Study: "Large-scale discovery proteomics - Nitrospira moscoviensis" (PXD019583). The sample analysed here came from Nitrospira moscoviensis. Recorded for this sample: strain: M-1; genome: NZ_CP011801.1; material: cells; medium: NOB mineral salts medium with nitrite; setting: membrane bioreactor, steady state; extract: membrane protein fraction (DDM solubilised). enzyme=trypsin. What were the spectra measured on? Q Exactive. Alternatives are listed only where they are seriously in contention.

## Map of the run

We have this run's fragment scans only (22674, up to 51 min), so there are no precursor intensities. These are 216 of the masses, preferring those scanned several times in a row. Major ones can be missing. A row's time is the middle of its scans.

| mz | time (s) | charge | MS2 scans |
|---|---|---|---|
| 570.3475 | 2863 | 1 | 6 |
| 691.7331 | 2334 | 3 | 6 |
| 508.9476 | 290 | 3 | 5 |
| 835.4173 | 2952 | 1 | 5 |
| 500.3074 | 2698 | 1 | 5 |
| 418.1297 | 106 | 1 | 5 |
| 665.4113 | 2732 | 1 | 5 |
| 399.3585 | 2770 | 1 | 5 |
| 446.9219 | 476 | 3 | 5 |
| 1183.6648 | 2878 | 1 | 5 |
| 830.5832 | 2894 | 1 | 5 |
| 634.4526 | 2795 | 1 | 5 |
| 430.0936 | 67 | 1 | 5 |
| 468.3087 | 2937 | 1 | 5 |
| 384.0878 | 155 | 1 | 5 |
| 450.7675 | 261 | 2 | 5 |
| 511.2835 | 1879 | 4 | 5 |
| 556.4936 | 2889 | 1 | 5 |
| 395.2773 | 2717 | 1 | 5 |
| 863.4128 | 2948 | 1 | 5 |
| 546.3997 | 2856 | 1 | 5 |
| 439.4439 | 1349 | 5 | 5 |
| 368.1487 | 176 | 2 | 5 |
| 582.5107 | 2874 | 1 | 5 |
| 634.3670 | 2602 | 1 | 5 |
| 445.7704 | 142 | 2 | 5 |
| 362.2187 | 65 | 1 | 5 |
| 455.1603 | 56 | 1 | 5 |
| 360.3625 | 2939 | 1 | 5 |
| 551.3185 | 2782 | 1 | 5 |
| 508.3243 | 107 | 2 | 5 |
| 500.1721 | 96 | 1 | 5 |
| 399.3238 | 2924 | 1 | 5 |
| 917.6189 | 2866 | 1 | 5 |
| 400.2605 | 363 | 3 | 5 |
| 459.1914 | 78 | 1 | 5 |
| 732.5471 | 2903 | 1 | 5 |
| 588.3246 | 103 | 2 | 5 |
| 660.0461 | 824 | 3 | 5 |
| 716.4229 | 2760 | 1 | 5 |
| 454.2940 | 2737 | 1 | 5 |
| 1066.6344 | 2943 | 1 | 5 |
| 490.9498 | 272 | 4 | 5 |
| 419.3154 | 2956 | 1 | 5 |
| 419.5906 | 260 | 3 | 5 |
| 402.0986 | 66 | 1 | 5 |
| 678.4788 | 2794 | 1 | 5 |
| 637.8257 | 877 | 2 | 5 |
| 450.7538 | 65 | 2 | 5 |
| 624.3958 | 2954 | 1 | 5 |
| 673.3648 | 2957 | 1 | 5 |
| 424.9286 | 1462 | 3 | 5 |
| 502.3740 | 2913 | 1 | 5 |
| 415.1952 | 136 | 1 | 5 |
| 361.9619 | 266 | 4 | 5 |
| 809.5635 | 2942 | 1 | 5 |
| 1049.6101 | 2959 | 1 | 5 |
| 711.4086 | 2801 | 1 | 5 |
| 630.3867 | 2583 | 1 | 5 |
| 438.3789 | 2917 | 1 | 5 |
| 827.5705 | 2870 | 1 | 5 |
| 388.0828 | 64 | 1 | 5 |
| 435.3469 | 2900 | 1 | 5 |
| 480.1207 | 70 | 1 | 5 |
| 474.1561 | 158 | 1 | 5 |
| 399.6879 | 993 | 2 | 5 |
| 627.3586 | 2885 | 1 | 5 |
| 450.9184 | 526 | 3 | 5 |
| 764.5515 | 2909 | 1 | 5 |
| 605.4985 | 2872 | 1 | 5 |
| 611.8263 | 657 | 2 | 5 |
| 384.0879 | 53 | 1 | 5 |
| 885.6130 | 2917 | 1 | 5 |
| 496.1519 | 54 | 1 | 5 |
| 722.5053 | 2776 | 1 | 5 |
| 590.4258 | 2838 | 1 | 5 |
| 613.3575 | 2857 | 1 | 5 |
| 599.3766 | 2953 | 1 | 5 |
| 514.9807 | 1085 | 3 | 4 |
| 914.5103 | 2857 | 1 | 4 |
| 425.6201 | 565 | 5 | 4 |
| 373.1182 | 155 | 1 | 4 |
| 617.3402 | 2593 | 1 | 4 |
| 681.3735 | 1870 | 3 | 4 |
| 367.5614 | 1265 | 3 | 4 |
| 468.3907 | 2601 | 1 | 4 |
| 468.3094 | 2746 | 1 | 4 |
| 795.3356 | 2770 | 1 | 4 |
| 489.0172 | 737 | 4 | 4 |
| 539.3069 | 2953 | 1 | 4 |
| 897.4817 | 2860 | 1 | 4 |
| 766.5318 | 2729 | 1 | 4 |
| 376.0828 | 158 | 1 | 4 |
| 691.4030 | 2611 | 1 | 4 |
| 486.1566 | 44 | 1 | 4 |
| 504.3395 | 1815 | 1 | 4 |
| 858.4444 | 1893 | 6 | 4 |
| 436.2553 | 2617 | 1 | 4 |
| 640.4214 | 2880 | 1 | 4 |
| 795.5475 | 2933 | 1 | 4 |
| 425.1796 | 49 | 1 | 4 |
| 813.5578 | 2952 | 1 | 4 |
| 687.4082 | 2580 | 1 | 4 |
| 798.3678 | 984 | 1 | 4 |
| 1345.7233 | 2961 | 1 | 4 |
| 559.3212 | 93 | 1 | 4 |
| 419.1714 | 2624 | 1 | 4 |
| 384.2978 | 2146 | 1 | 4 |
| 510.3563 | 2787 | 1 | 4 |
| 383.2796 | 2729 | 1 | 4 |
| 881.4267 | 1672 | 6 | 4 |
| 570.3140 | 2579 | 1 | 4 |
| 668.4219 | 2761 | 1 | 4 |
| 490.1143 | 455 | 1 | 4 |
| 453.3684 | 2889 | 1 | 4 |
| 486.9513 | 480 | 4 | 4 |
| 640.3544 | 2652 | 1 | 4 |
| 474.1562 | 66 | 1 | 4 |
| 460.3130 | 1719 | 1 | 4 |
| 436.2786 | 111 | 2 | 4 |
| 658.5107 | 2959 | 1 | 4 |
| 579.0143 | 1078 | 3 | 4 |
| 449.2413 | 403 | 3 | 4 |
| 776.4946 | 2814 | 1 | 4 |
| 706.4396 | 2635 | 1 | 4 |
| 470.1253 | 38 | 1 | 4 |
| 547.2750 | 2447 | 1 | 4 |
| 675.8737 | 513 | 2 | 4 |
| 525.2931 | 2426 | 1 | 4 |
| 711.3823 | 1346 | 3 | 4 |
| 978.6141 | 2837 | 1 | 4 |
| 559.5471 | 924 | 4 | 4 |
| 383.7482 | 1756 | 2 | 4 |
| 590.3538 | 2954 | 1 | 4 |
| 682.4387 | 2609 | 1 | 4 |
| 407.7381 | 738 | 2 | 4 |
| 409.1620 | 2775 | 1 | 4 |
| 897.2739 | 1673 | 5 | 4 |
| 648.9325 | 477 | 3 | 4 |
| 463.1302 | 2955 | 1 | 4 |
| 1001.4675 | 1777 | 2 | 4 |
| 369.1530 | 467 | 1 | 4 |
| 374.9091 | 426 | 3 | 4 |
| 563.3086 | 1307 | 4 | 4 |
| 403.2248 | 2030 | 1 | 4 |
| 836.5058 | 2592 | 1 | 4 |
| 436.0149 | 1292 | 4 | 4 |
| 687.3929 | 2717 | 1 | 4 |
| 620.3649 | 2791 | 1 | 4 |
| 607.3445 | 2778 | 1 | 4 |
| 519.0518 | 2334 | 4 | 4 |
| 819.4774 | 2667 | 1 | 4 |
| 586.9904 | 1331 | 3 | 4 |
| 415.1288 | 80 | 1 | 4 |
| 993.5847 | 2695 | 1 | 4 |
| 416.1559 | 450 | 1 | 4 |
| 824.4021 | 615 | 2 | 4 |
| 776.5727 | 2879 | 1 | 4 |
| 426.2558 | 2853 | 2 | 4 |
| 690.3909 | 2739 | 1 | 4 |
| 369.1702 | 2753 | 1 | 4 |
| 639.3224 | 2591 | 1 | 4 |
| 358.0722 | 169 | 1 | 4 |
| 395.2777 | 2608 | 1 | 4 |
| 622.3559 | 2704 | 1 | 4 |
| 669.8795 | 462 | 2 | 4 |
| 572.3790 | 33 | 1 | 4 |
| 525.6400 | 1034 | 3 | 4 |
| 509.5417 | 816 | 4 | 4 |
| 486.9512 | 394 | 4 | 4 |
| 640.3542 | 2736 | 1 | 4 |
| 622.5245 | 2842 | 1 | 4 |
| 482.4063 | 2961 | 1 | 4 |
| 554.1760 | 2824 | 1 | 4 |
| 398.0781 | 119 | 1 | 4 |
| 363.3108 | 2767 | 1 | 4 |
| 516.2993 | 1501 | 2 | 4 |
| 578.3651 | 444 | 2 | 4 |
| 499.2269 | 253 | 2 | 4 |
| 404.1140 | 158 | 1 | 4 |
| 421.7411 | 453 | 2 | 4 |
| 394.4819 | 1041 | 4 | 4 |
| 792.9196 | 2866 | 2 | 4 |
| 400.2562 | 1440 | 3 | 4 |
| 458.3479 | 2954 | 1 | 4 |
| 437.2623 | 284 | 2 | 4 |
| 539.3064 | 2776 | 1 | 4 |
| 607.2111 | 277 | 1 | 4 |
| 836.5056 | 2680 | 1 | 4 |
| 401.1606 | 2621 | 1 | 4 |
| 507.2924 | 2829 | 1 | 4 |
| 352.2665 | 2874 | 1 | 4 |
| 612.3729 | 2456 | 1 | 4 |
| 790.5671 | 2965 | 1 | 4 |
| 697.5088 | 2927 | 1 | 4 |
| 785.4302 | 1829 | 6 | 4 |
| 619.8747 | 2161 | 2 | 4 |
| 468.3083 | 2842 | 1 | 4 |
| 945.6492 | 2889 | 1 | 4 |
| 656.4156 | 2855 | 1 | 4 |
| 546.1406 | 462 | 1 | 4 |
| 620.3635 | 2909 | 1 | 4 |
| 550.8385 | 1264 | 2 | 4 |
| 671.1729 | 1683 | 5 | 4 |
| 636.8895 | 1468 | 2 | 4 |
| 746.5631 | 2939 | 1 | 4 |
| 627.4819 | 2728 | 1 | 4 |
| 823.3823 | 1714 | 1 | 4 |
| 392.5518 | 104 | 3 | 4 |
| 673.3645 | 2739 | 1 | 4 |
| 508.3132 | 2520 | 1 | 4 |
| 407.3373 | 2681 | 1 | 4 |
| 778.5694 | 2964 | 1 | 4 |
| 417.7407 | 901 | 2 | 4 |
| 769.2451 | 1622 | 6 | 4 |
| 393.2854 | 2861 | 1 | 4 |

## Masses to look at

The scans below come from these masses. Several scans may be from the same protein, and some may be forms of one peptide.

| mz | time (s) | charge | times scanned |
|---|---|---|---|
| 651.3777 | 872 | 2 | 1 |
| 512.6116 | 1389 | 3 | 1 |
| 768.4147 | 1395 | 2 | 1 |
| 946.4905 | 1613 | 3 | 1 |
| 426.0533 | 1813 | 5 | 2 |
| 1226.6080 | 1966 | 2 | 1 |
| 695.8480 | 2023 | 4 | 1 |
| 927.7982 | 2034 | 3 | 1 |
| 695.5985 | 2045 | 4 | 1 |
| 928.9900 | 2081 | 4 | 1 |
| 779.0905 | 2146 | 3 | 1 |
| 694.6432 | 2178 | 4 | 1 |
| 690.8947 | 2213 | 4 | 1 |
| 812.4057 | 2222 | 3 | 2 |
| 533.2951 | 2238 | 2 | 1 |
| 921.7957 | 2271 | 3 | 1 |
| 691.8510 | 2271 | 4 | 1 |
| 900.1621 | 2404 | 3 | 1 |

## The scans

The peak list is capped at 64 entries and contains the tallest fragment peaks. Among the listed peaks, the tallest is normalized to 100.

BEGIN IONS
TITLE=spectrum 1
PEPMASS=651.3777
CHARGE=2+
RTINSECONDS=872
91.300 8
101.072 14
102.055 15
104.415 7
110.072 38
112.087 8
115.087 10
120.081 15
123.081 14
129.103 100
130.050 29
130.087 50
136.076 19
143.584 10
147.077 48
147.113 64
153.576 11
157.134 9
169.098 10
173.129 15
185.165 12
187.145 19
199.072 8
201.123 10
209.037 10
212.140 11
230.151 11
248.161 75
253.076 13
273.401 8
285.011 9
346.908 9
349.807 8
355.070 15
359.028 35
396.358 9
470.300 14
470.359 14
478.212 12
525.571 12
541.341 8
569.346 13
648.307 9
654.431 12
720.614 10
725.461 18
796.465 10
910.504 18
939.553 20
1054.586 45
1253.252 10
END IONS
First choice: LTRVALAVDDTK (confident, 99%)
Source protein: Putative Universal stress protein (NITMOv2_3861, A0A0K2GH07)
Fragment assignments: 112.09 = immonium R-17 | 129.10 = y1-18 | 130.09 = y1-17 | 147.11 = y1 | 187.15 = a2 | 230.15 = y2-18 | 248.16 = y2 | 470.30 = b4 | 478.21 = y4 | 541.34 = b5 | 648.31 = y6 | 654.43 = b6 | 725.46 = b7 | 939.55 = b9 | 1054.59 = b10

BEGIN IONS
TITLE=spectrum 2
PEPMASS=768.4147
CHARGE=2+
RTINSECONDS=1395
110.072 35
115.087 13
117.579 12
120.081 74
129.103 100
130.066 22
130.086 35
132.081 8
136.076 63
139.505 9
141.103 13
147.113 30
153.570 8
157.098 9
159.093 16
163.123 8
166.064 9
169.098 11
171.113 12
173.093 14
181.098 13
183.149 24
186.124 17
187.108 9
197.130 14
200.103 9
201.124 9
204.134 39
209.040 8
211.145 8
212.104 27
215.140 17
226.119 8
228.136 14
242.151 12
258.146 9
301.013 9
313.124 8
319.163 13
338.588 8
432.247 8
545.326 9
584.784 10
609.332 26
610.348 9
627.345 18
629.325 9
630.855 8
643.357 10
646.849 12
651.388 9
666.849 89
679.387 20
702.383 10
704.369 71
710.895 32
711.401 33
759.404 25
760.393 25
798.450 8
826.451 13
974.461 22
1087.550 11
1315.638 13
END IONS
First choice: DTVRSFREILDGK (confident, 99%)
Source protein: ATP synthase subunit beta (atpD, A0A0K2G7Z8)
Fragment assignments: 120.08 = immonium F | 129.10 = y1-18 | 130.09 = y1-17 | 147.11 = y1 | 186.12 = y2-18 | 187.11 = y2-17 | 204.13 = y2 | 319.16 = y3 | 432.25 = y4 | 545.33 = y5 | 609.33 = b10^2+ | 666.85 = b11^2+ | 702.38 = y12-17^2+ | 710.90 = y12^2+ | 711.40 = y12^2+ 13C | 759.40 = prec-18^2+ | 974.46 = b8-17 | 1087.55 = b9-17 | 1315.64 = b11-17

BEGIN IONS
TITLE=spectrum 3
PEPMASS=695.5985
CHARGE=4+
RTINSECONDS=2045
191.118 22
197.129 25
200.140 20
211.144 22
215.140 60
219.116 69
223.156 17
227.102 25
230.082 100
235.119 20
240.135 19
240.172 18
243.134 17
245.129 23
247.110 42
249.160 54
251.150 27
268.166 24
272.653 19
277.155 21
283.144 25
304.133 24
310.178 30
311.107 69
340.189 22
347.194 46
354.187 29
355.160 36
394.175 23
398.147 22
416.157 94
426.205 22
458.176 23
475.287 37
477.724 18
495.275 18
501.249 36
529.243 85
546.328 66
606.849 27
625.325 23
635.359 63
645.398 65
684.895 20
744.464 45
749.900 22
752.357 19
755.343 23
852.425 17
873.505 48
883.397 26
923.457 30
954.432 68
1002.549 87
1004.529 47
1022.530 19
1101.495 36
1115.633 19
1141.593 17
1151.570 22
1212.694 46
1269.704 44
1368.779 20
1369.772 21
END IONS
First choice: YDHLPEQAFYM[Oxidation]VGPIEEVVAKAEK (confident, 99%)
Source protein: ATP synthase subunit beta (atpD, A0A0K2G7Z8)
Fragment assignments: 191.12 = internal AF-28 | 200.14 = internal AK | 211.14 = internal LP | 215.14 = internal IE-28 | 219.12 = internal AF | 223.16 = internal HL-28 | 227.10 = internal PE | 243.13 = internal IE | 247.11 = internal M[Oxidation]V | 251.15 = internal HL | 268.17 = internal GPI | 304.13 = internal M[Oxidation]VG | 311.11 = internal YM[Oxidation] | 340.19 = internal LPE | 347.19 = y3 | 355.16 = internal PEQ | 398.15 = b3-18 | 416.16 = b3 | 458.18 = internal FYM[Oxidation] | 475.29 = y4 | 477.72 = b8^2+ | 501.25 = a4 | 529.24 = b4 | 546.33 = y5 | 606.85 = y11^2+ | 635.36 = y12^2+ | 645.40 = y6 | 684.90 = y13^2+ | 744.46 = y7 | 749.90 = y14-17^2+ | 755.34 = b6 | 873.51 = y8 | 883.40 = b7 | 954.43 = b8 | 1002.55 = y9 | 1101.50 = b9 | 1115.63 = y10 | 1212.69 = y11 | 1269.70 = y12 | 1368.78 = y13 | 1369.77 = y13 13C

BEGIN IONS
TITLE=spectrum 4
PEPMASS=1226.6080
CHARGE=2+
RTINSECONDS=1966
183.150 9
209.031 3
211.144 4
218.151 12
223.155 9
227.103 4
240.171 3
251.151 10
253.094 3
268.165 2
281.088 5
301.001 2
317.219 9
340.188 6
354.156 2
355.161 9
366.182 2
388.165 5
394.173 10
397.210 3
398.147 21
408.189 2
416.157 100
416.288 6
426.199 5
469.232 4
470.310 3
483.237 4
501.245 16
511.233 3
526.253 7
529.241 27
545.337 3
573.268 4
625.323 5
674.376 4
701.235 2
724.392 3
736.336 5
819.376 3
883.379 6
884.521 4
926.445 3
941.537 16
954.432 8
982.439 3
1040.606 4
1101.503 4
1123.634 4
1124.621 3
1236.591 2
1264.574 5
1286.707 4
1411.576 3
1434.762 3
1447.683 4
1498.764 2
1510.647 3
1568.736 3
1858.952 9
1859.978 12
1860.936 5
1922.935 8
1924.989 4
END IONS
First choice: YDHLPEQAFYM[Oxidation]VGPIEEVVAK picked at isotope +1 (confident, 99%)
Source protein: ATP synthase subunit beta (atpD, A0A0K2G7Z8)
Fragment assignments: 183.15 = internal LP-28 | 211.14 = internal LP | 218.15 = y2 | 223.16 = internal HL-28 | 227.10 = internal PE | 251.15 = internal HL | 253.09 = internal DH | 268.17 = internal GPI | 317.22 = y3 | 340.19 = internal LPE | 355.16 = internal PEQ | 388.17 = a3 | 397.21 = internal GPIE | 398.15 = b3-18 | 416.16 = b3 | 416.29 = y4 | 426.20 = internal PEQA | 469.23 = internal PIEE | 501.25 = a4 | 511.23 = b4-18 | 529.24 = b4 | 545.34 = y5 | 573.27 = internal PEQAF | 674.38 = y6 | 736.34 = internal PEQAFY | 883.38 = b7 | 884.52 = y8 | 926.45 = a8 | 941.54 = y9 | 954.43 = b8 | 1040.61 = y10 | 1101.50 = b9 | 1123.63 = y11-64 | 1264.57 = b10 | 1286.71 = y12-64 | 1411.58 = b11 | 1510.65 = b12 | 1858.95 = y17-64 | 1922.94 = y17

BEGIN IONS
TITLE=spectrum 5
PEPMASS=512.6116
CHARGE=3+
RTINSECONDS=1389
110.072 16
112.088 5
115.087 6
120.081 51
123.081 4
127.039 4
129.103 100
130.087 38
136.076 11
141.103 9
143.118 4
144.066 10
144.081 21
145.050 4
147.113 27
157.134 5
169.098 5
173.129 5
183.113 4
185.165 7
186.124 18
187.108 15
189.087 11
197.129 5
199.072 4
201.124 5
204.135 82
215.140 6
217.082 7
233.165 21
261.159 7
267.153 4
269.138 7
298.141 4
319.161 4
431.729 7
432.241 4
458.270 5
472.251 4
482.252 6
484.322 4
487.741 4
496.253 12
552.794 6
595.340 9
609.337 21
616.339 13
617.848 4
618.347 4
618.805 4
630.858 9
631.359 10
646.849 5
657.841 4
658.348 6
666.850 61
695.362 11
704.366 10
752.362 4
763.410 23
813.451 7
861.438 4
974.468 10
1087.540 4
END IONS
Same neutral mass as scan 2, at another charge and at about the same time. Recurring here: that scan's b10^2+, b11^2+, y1, y2, y3 and y4.
First choice: DTVRSFREILDGK (confident, 99%)
Source protein: ATP synthase subunit beta (atpD, A0A0K2G7Z8)
Fragment assignments: 112.09 = immonium R-17 | 120.08 = immonium F | 129.10 = y1-18 | 130.09 = y1-17 | 147.11 = y1 | 173.13 = internal TV-28 | 183.11 = internal TV-18 | 186.12 = y2-18 | 187.11 = y2-17 | 189.09 = a2 | 199.07 = b2-18 | 201.12 = internal TV | 204.14 = y2 | 217.08 = b2 | 298.14 = b3-18 | 319.16 = y3 | 431.73 = b7^2+ | 432.24 = y4 | 472.25 = b4 | 487.74 = b8-17^2+ | 496.25 = b8^2+ | 552.79 = b9^2+ | 609.34 = b10^2+ | 657.84 = b11-18^2+ | 666.85 = b11^2+ | 695.36 = b12^2+ | 813.45 = y7-17 | 974.47 = b8-17

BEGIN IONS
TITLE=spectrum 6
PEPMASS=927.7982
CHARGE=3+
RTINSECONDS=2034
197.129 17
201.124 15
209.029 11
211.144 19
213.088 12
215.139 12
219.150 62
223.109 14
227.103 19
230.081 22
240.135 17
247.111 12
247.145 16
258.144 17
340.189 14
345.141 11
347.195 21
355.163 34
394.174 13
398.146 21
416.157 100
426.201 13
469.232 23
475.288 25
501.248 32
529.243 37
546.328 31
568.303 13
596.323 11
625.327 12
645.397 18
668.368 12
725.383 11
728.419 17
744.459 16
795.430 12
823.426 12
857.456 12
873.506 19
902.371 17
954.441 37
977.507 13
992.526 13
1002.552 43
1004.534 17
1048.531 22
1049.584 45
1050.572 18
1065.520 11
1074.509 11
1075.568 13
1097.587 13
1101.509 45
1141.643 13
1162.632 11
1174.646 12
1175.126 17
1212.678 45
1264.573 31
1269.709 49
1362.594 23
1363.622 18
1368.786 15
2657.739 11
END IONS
First choice: YDHLPEQAFYM[Oxidation]VGPIEEVVAKAEK picked at isotope +2 (confident, 99%)
Source protein: ATP synthase subunit beta (atpD, A0A0K2G7Z8)
Fragment assignments: 211.14 = internal LP | 227.10 = internal PE | 247.11 = internal M[Oxidation]V | 258.14 = y2-18 | 340.19 = internal LPE | 347.20 = y3 | 355.16 = internal PEQ | 398.15 = b3-18 | 416.16 = b3 | 426.20 = internal PEQA | 469.23 = internal PIEE | 475.29 = y4 | 501.25 = a4 | 529.24 = b4 | 546.33 = y5 | 568.30 = internal PIEEV | 645.40 = y6 | 744.46 = y7 | 873.51 = y8 | 954.44 = b8 | 1002.55 = y9 | 1101.51 = b9 | 1212.68 = y11 | 1264.57 = b10 | 1269.71 = y12 | 1368.79 = y13

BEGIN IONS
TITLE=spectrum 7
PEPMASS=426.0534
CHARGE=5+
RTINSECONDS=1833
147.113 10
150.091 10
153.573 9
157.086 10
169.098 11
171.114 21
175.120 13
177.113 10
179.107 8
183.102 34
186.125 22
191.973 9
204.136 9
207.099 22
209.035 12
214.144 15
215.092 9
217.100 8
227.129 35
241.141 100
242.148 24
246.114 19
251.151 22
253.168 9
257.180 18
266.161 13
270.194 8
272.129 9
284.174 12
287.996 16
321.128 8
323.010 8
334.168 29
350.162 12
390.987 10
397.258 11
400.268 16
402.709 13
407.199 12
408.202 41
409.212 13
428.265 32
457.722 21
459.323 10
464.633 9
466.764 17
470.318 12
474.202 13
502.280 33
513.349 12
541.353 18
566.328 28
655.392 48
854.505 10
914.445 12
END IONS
First choice: none found

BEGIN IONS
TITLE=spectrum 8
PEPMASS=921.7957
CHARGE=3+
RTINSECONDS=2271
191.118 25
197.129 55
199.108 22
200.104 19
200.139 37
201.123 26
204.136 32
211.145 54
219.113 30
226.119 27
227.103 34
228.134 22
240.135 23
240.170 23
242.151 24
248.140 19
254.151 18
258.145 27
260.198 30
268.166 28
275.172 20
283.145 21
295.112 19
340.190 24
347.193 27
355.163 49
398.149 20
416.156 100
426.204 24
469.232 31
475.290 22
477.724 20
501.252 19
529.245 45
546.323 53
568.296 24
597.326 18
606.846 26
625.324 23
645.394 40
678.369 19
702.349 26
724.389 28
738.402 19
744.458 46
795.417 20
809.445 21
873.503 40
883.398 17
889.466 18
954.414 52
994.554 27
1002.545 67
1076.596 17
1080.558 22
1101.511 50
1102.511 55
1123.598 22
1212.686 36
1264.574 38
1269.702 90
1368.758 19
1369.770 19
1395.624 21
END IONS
Against scan 3, this peptide measures about 16.00 Da lighter. Shared peaks include that scan's y6, y7, y8, y9, y11, y11^2+, y12 and y13.
First choice: YDHLPEQAFYMVGPIEEVVAKAEK (confident, 99%)
Source protein: ATP synthase subunit beta (atpD, A0A0K2G7Z8)
Fragment assignments: 191.12 = internal AF-28 | 199.11 = internal PE-28 | 200.10 = internal QA | 200.14 = internal AK | 211.15 = internal LP | 219.11 = internal AF | 227.10 = internal PE | 254.15 = internal VGP | 258.15 = y2-18 | 268.17 = internal GPI | 295.11 = internal YM | 340.19 = internal LPE | 347.19 = y3 | 355.16 = internal PEQ | 398.15 = b3-18 | 416.16 = b3 | 469.23 = internal PIEE | 475.29 = y4 | 477.72 = b8^2+ | 529.25 = b4 | 546.32 = y5 | 568.30 = internal PIEEV | 606.85 = y11^2+ | 645.39 = y6 | 744.46 = y7 | 873.50 = y8 | 883.40 = b7 | 954.41 = b8 | 1002.55 = y9 | 1101.51 = b9 | 1102.51 = b9 13C | 1212.69 = y11 | 1264.57 = b10 | 1269.70 = y12 | 1368.76 = y13 | 1369.77 = y13 13C | 1395.62 = b11

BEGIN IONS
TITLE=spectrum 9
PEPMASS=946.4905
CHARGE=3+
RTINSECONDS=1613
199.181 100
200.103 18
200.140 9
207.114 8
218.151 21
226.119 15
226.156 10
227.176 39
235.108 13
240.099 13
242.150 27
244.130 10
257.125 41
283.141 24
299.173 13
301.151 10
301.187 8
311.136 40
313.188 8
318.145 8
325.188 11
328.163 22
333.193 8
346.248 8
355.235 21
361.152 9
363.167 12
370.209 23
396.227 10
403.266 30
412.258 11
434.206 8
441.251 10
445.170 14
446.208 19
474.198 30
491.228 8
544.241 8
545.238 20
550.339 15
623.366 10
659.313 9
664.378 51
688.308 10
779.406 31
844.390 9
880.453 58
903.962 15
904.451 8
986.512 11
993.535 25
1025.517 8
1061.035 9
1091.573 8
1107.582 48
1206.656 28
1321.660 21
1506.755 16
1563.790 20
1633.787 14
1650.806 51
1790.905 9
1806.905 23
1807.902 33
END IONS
First choice: IIQGAAYAGSVGVSGGQDVNLTDNFGKAK (confident, 99%)
Source protein: PorV/PorQ family protein (NITMOv2_2288, A0A0K2GCV8)
Fragment assignments: 199.18 = a2 | 200.10 = internal GAA | 200.14 = y2-18 | 207.11 = internal AY-28 | 218.15 = y2 | 226.12 = internal GSV-18 | 227.18 = b2 | 235.11 = internal AY | 242.15 = internal IQ | 244.13 = internal GSV | 257.13 = internal QGA | 299.17 = internal IQG | 301.15 = internal GSVG | 328.16 = internal QGAA | 333.19 = internal FGK | 346.25 = y3 | 355.24 = b3 | 363.17 = internal GAAY | 370.21 = internal IQGA | 403.27 = y4 | 412.26 = b4 | 550.34 = y5 | 664.38 = y6 | 779.41 = y7 | 880.45 = y8 | 903.96 = y18^2+ | 993.54 = y9 | 1025.52 = y21^2+ | 1061.04 = y22^2+ | 1107.58 = y10 | 1206.66 = y11 | 1321.66 = y12 | 1506.76 = y14 | 1563.79 = y15 | 1633.79 = y16-17 | 1650.81 = y16 | 1806.91 = y18 | 1807.90 = y18 13C

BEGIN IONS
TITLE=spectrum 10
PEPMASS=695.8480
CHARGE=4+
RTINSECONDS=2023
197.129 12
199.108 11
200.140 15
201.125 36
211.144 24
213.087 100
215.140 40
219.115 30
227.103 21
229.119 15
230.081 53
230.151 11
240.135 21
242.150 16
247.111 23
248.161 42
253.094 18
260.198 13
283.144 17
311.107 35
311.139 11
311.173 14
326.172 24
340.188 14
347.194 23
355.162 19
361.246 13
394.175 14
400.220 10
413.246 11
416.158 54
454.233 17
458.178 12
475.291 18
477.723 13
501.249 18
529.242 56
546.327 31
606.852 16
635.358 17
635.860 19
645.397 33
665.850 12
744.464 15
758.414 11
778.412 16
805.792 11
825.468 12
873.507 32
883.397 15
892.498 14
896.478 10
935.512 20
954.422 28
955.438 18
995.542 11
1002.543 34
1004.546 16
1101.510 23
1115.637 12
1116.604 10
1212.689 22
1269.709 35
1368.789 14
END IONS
First choice: YDHLPEQAFYM[Oxidation]VGPIEEVVAKAEK picked at isotope +1 (confident, 99%)
Source protein: ATP synthase subunit beta (atpD, A0A0K2G7Z8)
Fragment assignments: 340.19 = internal LPE | 347.19 = y3 | 355.16 = internal PEQ | 400.22 = internal AKAE | 416.16 = b3 | 458.18 = internal FYM[Oxidation] | 475.29 = y4 | 477.72 = b8^2+ | 501.25 = a4 | 529.24 = b4 | 546.33 = y5 | 606.85 = y11^2+ | 635.36 = y12^2+ | 635.86 = y12^2+ 13C | 645.40 = y6 | 744.46 = y7 | 758.41 = y14^2+ | 873.51 = y8 | 883.40 = b7 | 1002.54 = y9 | 1101.51 = b9 | 1115.64 = y10 | 1212.69 = y11 | 1269.71 = y12 | 1368.79 = y13

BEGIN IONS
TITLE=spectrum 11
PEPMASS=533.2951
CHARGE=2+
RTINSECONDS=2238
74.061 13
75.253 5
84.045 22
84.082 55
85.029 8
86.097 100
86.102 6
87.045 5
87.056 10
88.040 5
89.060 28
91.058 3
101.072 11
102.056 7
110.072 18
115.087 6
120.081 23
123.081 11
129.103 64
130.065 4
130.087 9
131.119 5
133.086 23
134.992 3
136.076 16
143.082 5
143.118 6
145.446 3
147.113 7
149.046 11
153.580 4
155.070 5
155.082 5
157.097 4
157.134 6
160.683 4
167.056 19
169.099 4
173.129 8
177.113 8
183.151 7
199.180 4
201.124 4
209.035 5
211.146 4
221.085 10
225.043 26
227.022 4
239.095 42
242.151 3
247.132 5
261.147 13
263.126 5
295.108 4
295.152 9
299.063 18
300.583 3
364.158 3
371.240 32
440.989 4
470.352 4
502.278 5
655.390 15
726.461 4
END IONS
First choice: no confident match

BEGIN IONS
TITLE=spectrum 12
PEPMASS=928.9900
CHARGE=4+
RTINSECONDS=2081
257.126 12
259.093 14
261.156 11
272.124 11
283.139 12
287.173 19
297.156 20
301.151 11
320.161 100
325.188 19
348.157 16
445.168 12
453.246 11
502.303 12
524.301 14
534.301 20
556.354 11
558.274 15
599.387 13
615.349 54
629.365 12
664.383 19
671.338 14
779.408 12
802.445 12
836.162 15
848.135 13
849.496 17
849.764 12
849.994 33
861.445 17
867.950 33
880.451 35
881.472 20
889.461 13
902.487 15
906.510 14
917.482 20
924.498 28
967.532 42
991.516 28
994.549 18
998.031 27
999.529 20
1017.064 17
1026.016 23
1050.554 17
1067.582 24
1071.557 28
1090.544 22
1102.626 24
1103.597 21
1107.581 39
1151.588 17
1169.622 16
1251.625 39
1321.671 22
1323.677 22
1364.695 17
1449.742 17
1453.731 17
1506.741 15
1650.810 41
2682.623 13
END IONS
First choice: TFAIGVTGKIIQGAAYAGSVGVSGGQDVNLTDNFGKAK picked at isotope +1 (possible, 50%); alternatively TFAIGVTGKIIQ[Deamidated]GAAYAGSVGVSGGQDVNLTDNFGKAK (unlikely, 5%)
Source protein: PorV/PorQ family protein (NITMOv2_2288, A0A0K2GCV8), if the peptide is right
Fragment assignments (best match): 257.13 = internal QGA | 287.17 = internal TGK | 301.15 = internal GSVG | 320.16 = b3 | 664.38 = y6 | 779.41 = y7 | 880.45 = y8 | 1090.54 = y10-17 | 1103.60 = b24^2+ | 1107.58 = y10 | 1321.67 = y12 | 1449.74 = y13 | 1506.74 = y14 | 1650.81 = y16

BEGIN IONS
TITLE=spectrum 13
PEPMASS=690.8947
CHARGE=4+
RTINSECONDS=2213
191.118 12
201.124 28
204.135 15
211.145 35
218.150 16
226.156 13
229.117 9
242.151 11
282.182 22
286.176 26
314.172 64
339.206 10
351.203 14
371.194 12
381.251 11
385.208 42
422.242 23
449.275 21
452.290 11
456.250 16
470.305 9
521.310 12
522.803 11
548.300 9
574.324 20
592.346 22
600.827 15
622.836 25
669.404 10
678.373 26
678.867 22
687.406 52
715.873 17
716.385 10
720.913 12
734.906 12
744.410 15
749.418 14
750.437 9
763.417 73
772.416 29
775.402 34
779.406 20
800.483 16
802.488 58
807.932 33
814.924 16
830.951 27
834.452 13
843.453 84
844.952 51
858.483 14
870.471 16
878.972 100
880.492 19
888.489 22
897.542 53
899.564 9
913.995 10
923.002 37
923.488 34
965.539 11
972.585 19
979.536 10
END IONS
First choice: MERGQARSIAVVGLGYVGLPIAVAFGK picked at isotope +1 (probable, 90%)
Source protein: UDP-glucose/GDP-mannose dehydrogenase family protein (NITMOv2_3370, A0A0K2GGL3)
Fragment assignments: 204.14 = y2 | 242.15 = internal AVA | 282.18 = internal PIA | 351.20 = y3 | 381.25 = internal GLPI | 422.24 = y4 | 452.29 = internal PIAVA | 521.31 = y5 | 592.35 = y6 | 678.37 = b13^2+ | 734.91 = b14^2+ | 763.42 = b15^2+ | 802.49 = y8 | 844.95 = b16^2+ | 914.00 = b18-18^2+ | 923.00 = b18^2+ | 972.59 = y10 | 979.54 = b19^2+

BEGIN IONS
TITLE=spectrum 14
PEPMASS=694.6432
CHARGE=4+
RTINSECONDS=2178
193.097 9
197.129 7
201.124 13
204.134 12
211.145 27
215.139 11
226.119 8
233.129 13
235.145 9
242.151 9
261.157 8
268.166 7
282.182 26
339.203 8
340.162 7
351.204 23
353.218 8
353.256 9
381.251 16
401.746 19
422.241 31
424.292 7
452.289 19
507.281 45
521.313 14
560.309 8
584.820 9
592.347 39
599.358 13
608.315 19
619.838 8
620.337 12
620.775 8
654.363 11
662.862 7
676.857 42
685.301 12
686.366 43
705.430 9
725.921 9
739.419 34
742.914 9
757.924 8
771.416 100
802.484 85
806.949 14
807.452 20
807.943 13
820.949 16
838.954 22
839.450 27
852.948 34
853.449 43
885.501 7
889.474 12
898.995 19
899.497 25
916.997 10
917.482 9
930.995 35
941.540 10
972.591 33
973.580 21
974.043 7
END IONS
First choice: M[Oxidation]ERGQARSIAVVGLGYVGLPIAVAFGK (confident, 99%)
Source protein: UDP-glucose/GDP-mannose dehydrogenase family protein (NITMOv2_3370, A0A0K2GGL3)
Fragment assignments: 201.12 = internal SI | 204.13 = y2 | 211.15 = internal LP | 242.15 = internal AVA | 261.16 = y5^2+ | 268.17 = internal GLP | 282.18 = internal PIA | 351.20 = y3 | 353.22 = y7^2+ | 381.25 = internal GLPI | 401.75 = y8^2+ | 422.24 = y4 | 452.29 = internal PIAVA | 521.31 = y5 | 592.35 = y6 | 599.36 = internal PIAVAF | 608.32 = b11^2+ | 686.37 = b13^2+ | 705.43 = y7 | 742.91 = b14^2+ | 771.42 = b15^2+ | 802.48 = y8 | 852.95 = b16^2+ | 853.45 = b16^2+ 13C | 931.00 = b18^2+ | 972.59 = y10

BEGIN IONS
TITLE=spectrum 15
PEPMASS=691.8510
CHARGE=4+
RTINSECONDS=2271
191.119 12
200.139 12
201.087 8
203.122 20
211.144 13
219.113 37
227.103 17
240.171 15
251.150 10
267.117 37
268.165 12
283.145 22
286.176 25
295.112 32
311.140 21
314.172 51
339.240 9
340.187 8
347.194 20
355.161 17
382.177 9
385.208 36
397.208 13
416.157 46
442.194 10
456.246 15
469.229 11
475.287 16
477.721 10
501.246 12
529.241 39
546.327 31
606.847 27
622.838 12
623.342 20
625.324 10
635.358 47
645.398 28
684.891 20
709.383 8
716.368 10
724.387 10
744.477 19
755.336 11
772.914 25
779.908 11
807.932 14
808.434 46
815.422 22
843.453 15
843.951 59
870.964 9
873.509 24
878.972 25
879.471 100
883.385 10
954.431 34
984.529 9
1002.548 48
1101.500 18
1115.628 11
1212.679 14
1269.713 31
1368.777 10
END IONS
First choice: YDHLPEQAFYMVGPIEEVVAKAEK picked at isotope +1 (confident, 99%)
Source protein: ATP synthase subunit beta (atpD, A0A0K2G7Z8)
Fragment assignments: 268.17 = internal GPI | 340.19 = internal LPE | 347.19 = y3 | 355.16 = internal PEQ | 382.18 = internal AFY | 397.21 = internal GPIE | 416.16 = b3 | 469.23 = internal PIEE | 475.29 = y4 | 477.72 = b8^2+ | 501.25 = a4 | 529.24 = b4 | 546.33 = y5 | 606.85 = y11^2+ | 635.36 = y12^2+ | 645.40 = y6 | 684.89 = y13^2+ | 755.34 = b6 | 873.51 = y8 | 954.43 = b8 | 984.53 = y9-18 | 1002.55 = y9 | 1101.50 = b9 | 1115.63 = y10 | 1212.68 = y11 | 1269.71 = y12 | 1368.78 = y13

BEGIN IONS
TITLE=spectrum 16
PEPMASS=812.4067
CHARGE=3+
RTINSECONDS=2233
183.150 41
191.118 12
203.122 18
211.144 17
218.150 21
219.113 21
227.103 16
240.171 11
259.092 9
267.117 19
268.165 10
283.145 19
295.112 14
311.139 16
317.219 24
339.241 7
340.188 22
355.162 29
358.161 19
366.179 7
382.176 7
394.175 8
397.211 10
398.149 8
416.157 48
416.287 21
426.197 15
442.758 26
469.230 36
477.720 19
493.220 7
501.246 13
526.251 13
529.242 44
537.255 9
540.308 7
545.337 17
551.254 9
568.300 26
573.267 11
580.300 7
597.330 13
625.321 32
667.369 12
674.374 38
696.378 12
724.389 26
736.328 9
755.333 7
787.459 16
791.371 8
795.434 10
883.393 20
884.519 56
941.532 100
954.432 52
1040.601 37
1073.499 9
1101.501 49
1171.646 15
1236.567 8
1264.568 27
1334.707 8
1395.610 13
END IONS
Against scan 8, the neutral mass is about 328.17 Da lighter. Shared peaks include that scan's b3, b4, b7, b8, b8^2+, b9, b10 and b11. Moved by the same mass: scan 8's y5 to 218.15 (y2 here), y6 to 317.22 (y3 here), y7 to 416.29 (y4 here), y9 to 674.37 (y6 here), y11 to 884.52 (y8 here).
First choice: YDHLPEQAFYMVGPIEEVVAK (confident, 99%)
Source protein: ATP synthase subunit beta (atpD, A0A0K2G7Z8)
Fragment assignments: 183.15 = internal LP-28 | 191.12 = internal AF-28 | 211.14 = internal LP | 218.15 = y2 | 219.11 = internal AF | 227.10 = internal PE | 259.09 = internal EE | 267.12 = internal YM-28 | 268.17 = internal GPI | 283.15 = internal FY-28 | 295.11 = internal YM | 311.14 = internal FY | 317.22 = y3 | 340.19 = internal LPE | 355.16 = internal PEQ | 358.16 = internal EEV | 366.18 = internal DHL | 382.18 = internal AFY | 397.21 = internal GPIE | 398.15 = b3-18 | 416.16 = b3 | 416.29 = y4 | 426.20 = internal PEQA | 442.76 = y8^2+ | 469.23 = internal PIEE | 477.72 = b8^2+ | 501.25 = a4 | 529.24 = b4 | 551.25 = b9^2+ | 568.30 = internal PIEEV | 573.27 = internal PEQAF | 667.37 = internal PIEEVV | 674.37 = y6 | 736.33 = internal PEQAFY | 755.33 = b6 | 787.46 = y7 | 883.39 = b7 | 884.52 = y8 | 941.53 = y9 | 954.43 = b8 | 1040.60 = y10 | 1101.50 = b9 | 1171.65 = y11 | 1236.57 = a10 | 1264.57 = b10 | 1334.71 = y12 | 1395.61 = b11

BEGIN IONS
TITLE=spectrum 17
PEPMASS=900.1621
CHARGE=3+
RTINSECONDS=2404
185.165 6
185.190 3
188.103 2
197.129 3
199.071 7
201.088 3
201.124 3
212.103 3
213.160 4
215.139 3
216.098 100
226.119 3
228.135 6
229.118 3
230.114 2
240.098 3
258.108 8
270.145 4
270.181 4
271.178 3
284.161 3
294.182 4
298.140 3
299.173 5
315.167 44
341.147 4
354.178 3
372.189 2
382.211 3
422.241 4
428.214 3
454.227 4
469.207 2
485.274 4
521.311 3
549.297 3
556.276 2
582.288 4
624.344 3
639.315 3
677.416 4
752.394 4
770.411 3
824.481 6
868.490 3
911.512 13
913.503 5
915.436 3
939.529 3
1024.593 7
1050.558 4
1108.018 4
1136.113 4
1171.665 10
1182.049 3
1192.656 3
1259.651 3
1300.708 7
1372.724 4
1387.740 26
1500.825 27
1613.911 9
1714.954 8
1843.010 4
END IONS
First choice: SQVIGLGAEQTILSEFLSFRVGAFK picked at isotope +1 (confident, 98%)
Source protein: PorV/PorQ family protein (NITMOv2_2288, A0A0K2GCV8)
Fragment assignments: 185.17 = internal VI-28 | 188.10 = a2 | 197.13 = internal TI-18 | 199.07 = b2-17 | 201.09 = internal AE | 201.12 = internal LS | 212.10 = internal QT-18 | 213.16 = internal VI | 215.14 = internal TI | 216.10 = b2 | 228.14 = internal QV | 230.11 = internal QT | 240.10 = internal EQ-18 | 258.11 = internal EQ | 270.18 = internal VIG | 294.18 = y2 | 298.14 = b3-17 | 299.17 = internal GLGA | 315.17 = b3 | 422.24 = y4 | 485.27 = b5 | 521.31 = y5 | 677.42 = y6 | 824.48 = y7 | 911.51 = y8 | 913.50 = y16-17^2+ | 1024.59 = y9 | 1050.56 = y19^2+ | 1171.67 = y10 | 1300.71 = y11 | 1387.74 = y12 | 1500.83 = y13 | 1613.91 = y14 | 1714.95 = y15 | 1843.01 = y16

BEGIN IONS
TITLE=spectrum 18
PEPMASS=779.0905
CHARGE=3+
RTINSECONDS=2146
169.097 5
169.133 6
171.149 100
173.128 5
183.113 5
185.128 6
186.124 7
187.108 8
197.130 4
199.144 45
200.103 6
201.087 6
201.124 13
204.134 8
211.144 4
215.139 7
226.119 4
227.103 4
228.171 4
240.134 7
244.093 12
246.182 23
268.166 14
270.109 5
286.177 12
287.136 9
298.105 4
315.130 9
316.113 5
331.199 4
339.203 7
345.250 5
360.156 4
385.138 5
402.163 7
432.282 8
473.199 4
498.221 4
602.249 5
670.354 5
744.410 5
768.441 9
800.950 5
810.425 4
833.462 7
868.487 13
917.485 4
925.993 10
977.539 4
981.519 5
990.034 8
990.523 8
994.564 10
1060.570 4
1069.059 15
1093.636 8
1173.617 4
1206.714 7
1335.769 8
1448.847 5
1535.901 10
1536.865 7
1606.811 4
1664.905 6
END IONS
First choice: VVSAQDAESLEIVARTYASVVK (confident, 99%)
Source protein: UDP-glucose/GDP-mannose dehydrogenase family protein (NITMOv2_3370, A0A0K2GGL3)
Fragment assignments: 169.10 = internal VS-18 | 171.15 = a2 | 173.13 = y3^2+ | 183.11 = internal SL-18 | 187.11 = internal VS | 199.14 = b2 | 200.10 = internal AQ | 201.09 = internal AE | 201.12 = internal SL | 228.17 = y2-18 | 244.09 = internal QD | 246.18 = y2 | 268.17 = b3-18 | 286.18 = b3 | 287.14 = internal SAQ | 298.11 = internal DAE-18 | 315.13 = internal AQD | 316.11 = internal DAE | 339.20 = b4-18 | 345.25 = y3 | 402.16 = internal SAQD | 432.28 = y4 | 768.44 = y14^2+ | 868.49 = y16^2+ | 917.49 = y17-17^2+ | 925.99 = y17^2+ | 977.54 = y9-17 | 981.52 = y18-17^2+ | 990.03 = y18^2+ | 994.56 = y9 | 1069.06 = y20^2+ | 1093.64 = y10 | 1206.71 = y11 | 1335.77 = y12 | 1448.85 = y13 | 1535.90 = y14 | 1664.91 = y15

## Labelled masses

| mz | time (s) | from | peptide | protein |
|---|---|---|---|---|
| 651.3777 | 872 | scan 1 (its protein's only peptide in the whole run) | LTRVALAVDDTK | Putative Universal stress protein (A0A0K2GH07) (rests on one peptide) |
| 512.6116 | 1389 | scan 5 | DTVRSFREILDGK | atpD |
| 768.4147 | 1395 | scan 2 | DTVRSFREILDGK | atpD |
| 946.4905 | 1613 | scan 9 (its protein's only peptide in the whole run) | IIQGAAYAGSVGVSGGQDVNLTDNFGKAK | PorV/PorQ family protein (A0A0K2GCV8) (rests on one peptide) |
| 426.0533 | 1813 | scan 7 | unassigned | - |
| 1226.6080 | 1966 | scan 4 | YDHLPEQAFYM[Oxidation]VGPIEEVVAK picked at isotope +1 | atpD |
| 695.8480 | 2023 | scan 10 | YDHLPEQAFYM[Oxidation]VGPIEEVVAKAEK picked at isotope +1 | atpD |
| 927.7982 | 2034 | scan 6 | YDHLPEQAFYM[Oxidation]VGPIEEVVAKAEK picked at isotope +2 | atpD |
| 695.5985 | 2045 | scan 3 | YDHLPEQAFYM[Oxidation]VGPIEEVVAKAEK | atpD |
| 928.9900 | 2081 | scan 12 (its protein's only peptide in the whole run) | TFAIGVTGKIIQGAAYAGSVGVSGGQDVNLTDNFGKAK picked at isotope +1 (uncertain) | PorV/PorQ family protein (A0A0K2GCV8), if the peptide is right (rests on one peptide) |
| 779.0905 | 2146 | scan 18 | VVSAQDAESLEIVARTYASVVK | UDP-glucose/GDP-mannose dehydrogenase family protein (A0A0K2GGL3) |
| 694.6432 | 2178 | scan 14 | M[Oxidation]ERGQARSIAVVGLGYVGLPIAVAFGK | UDP-glucose/GDP-mannose dehydrogenase family protein (A0A0K2GGL3) |
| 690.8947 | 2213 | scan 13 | MERGQARSIAVVGLGYVGLPIAVAFGK picked at isotope +1 | UDP-glucose/GDP-mannose dehydrogenase family protein (A0A0K2GGL3) |
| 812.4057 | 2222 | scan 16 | YDHLPEQAFYMVGPIEEVVAK | atpD |
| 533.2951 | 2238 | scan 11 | unassigned | - |
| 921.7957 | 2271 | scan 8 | YDHLPEQAFYMVGPIEEVVAKAEK | atpD |
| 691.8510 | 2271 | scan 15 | YDHLPEQAFYMVGPIEEVVAKAEK picked at isotope +1 | atpD |
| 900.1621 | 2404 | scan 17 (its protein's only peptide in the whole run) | SQVIGLGAEQTILSEFLSFRVGAFK picked at isotope +1 | PorV/PorQ family protein (A0A0K2GCV8) (rests on one peptide) |

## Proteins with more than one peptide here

- Scans 2, 3, 4, 5, 6, 8, 10, 15 and 16: 3 peptides of ATP synthase subunit beta (atpD, A0A0K2G7Z8). These scans cover residues 439-475 of its 480 residues.
- Scans 9 and 17: 2 peptides of PorV/PorQ family protein (NITMOv2_2288, A0A0K2GCV8). These scans cover residues 190-218 and 297-321 of its 368 residues. Scan 12 may belong here too.
- Scans 13, 14 and 18: 2 peptides of UDP-glucose/GDP-mannose dehydrogenase family protein (NITMOv2_3370, A0A0K2GGL3). These scans cover residues 1-27 and 170-191 of its 431 residues.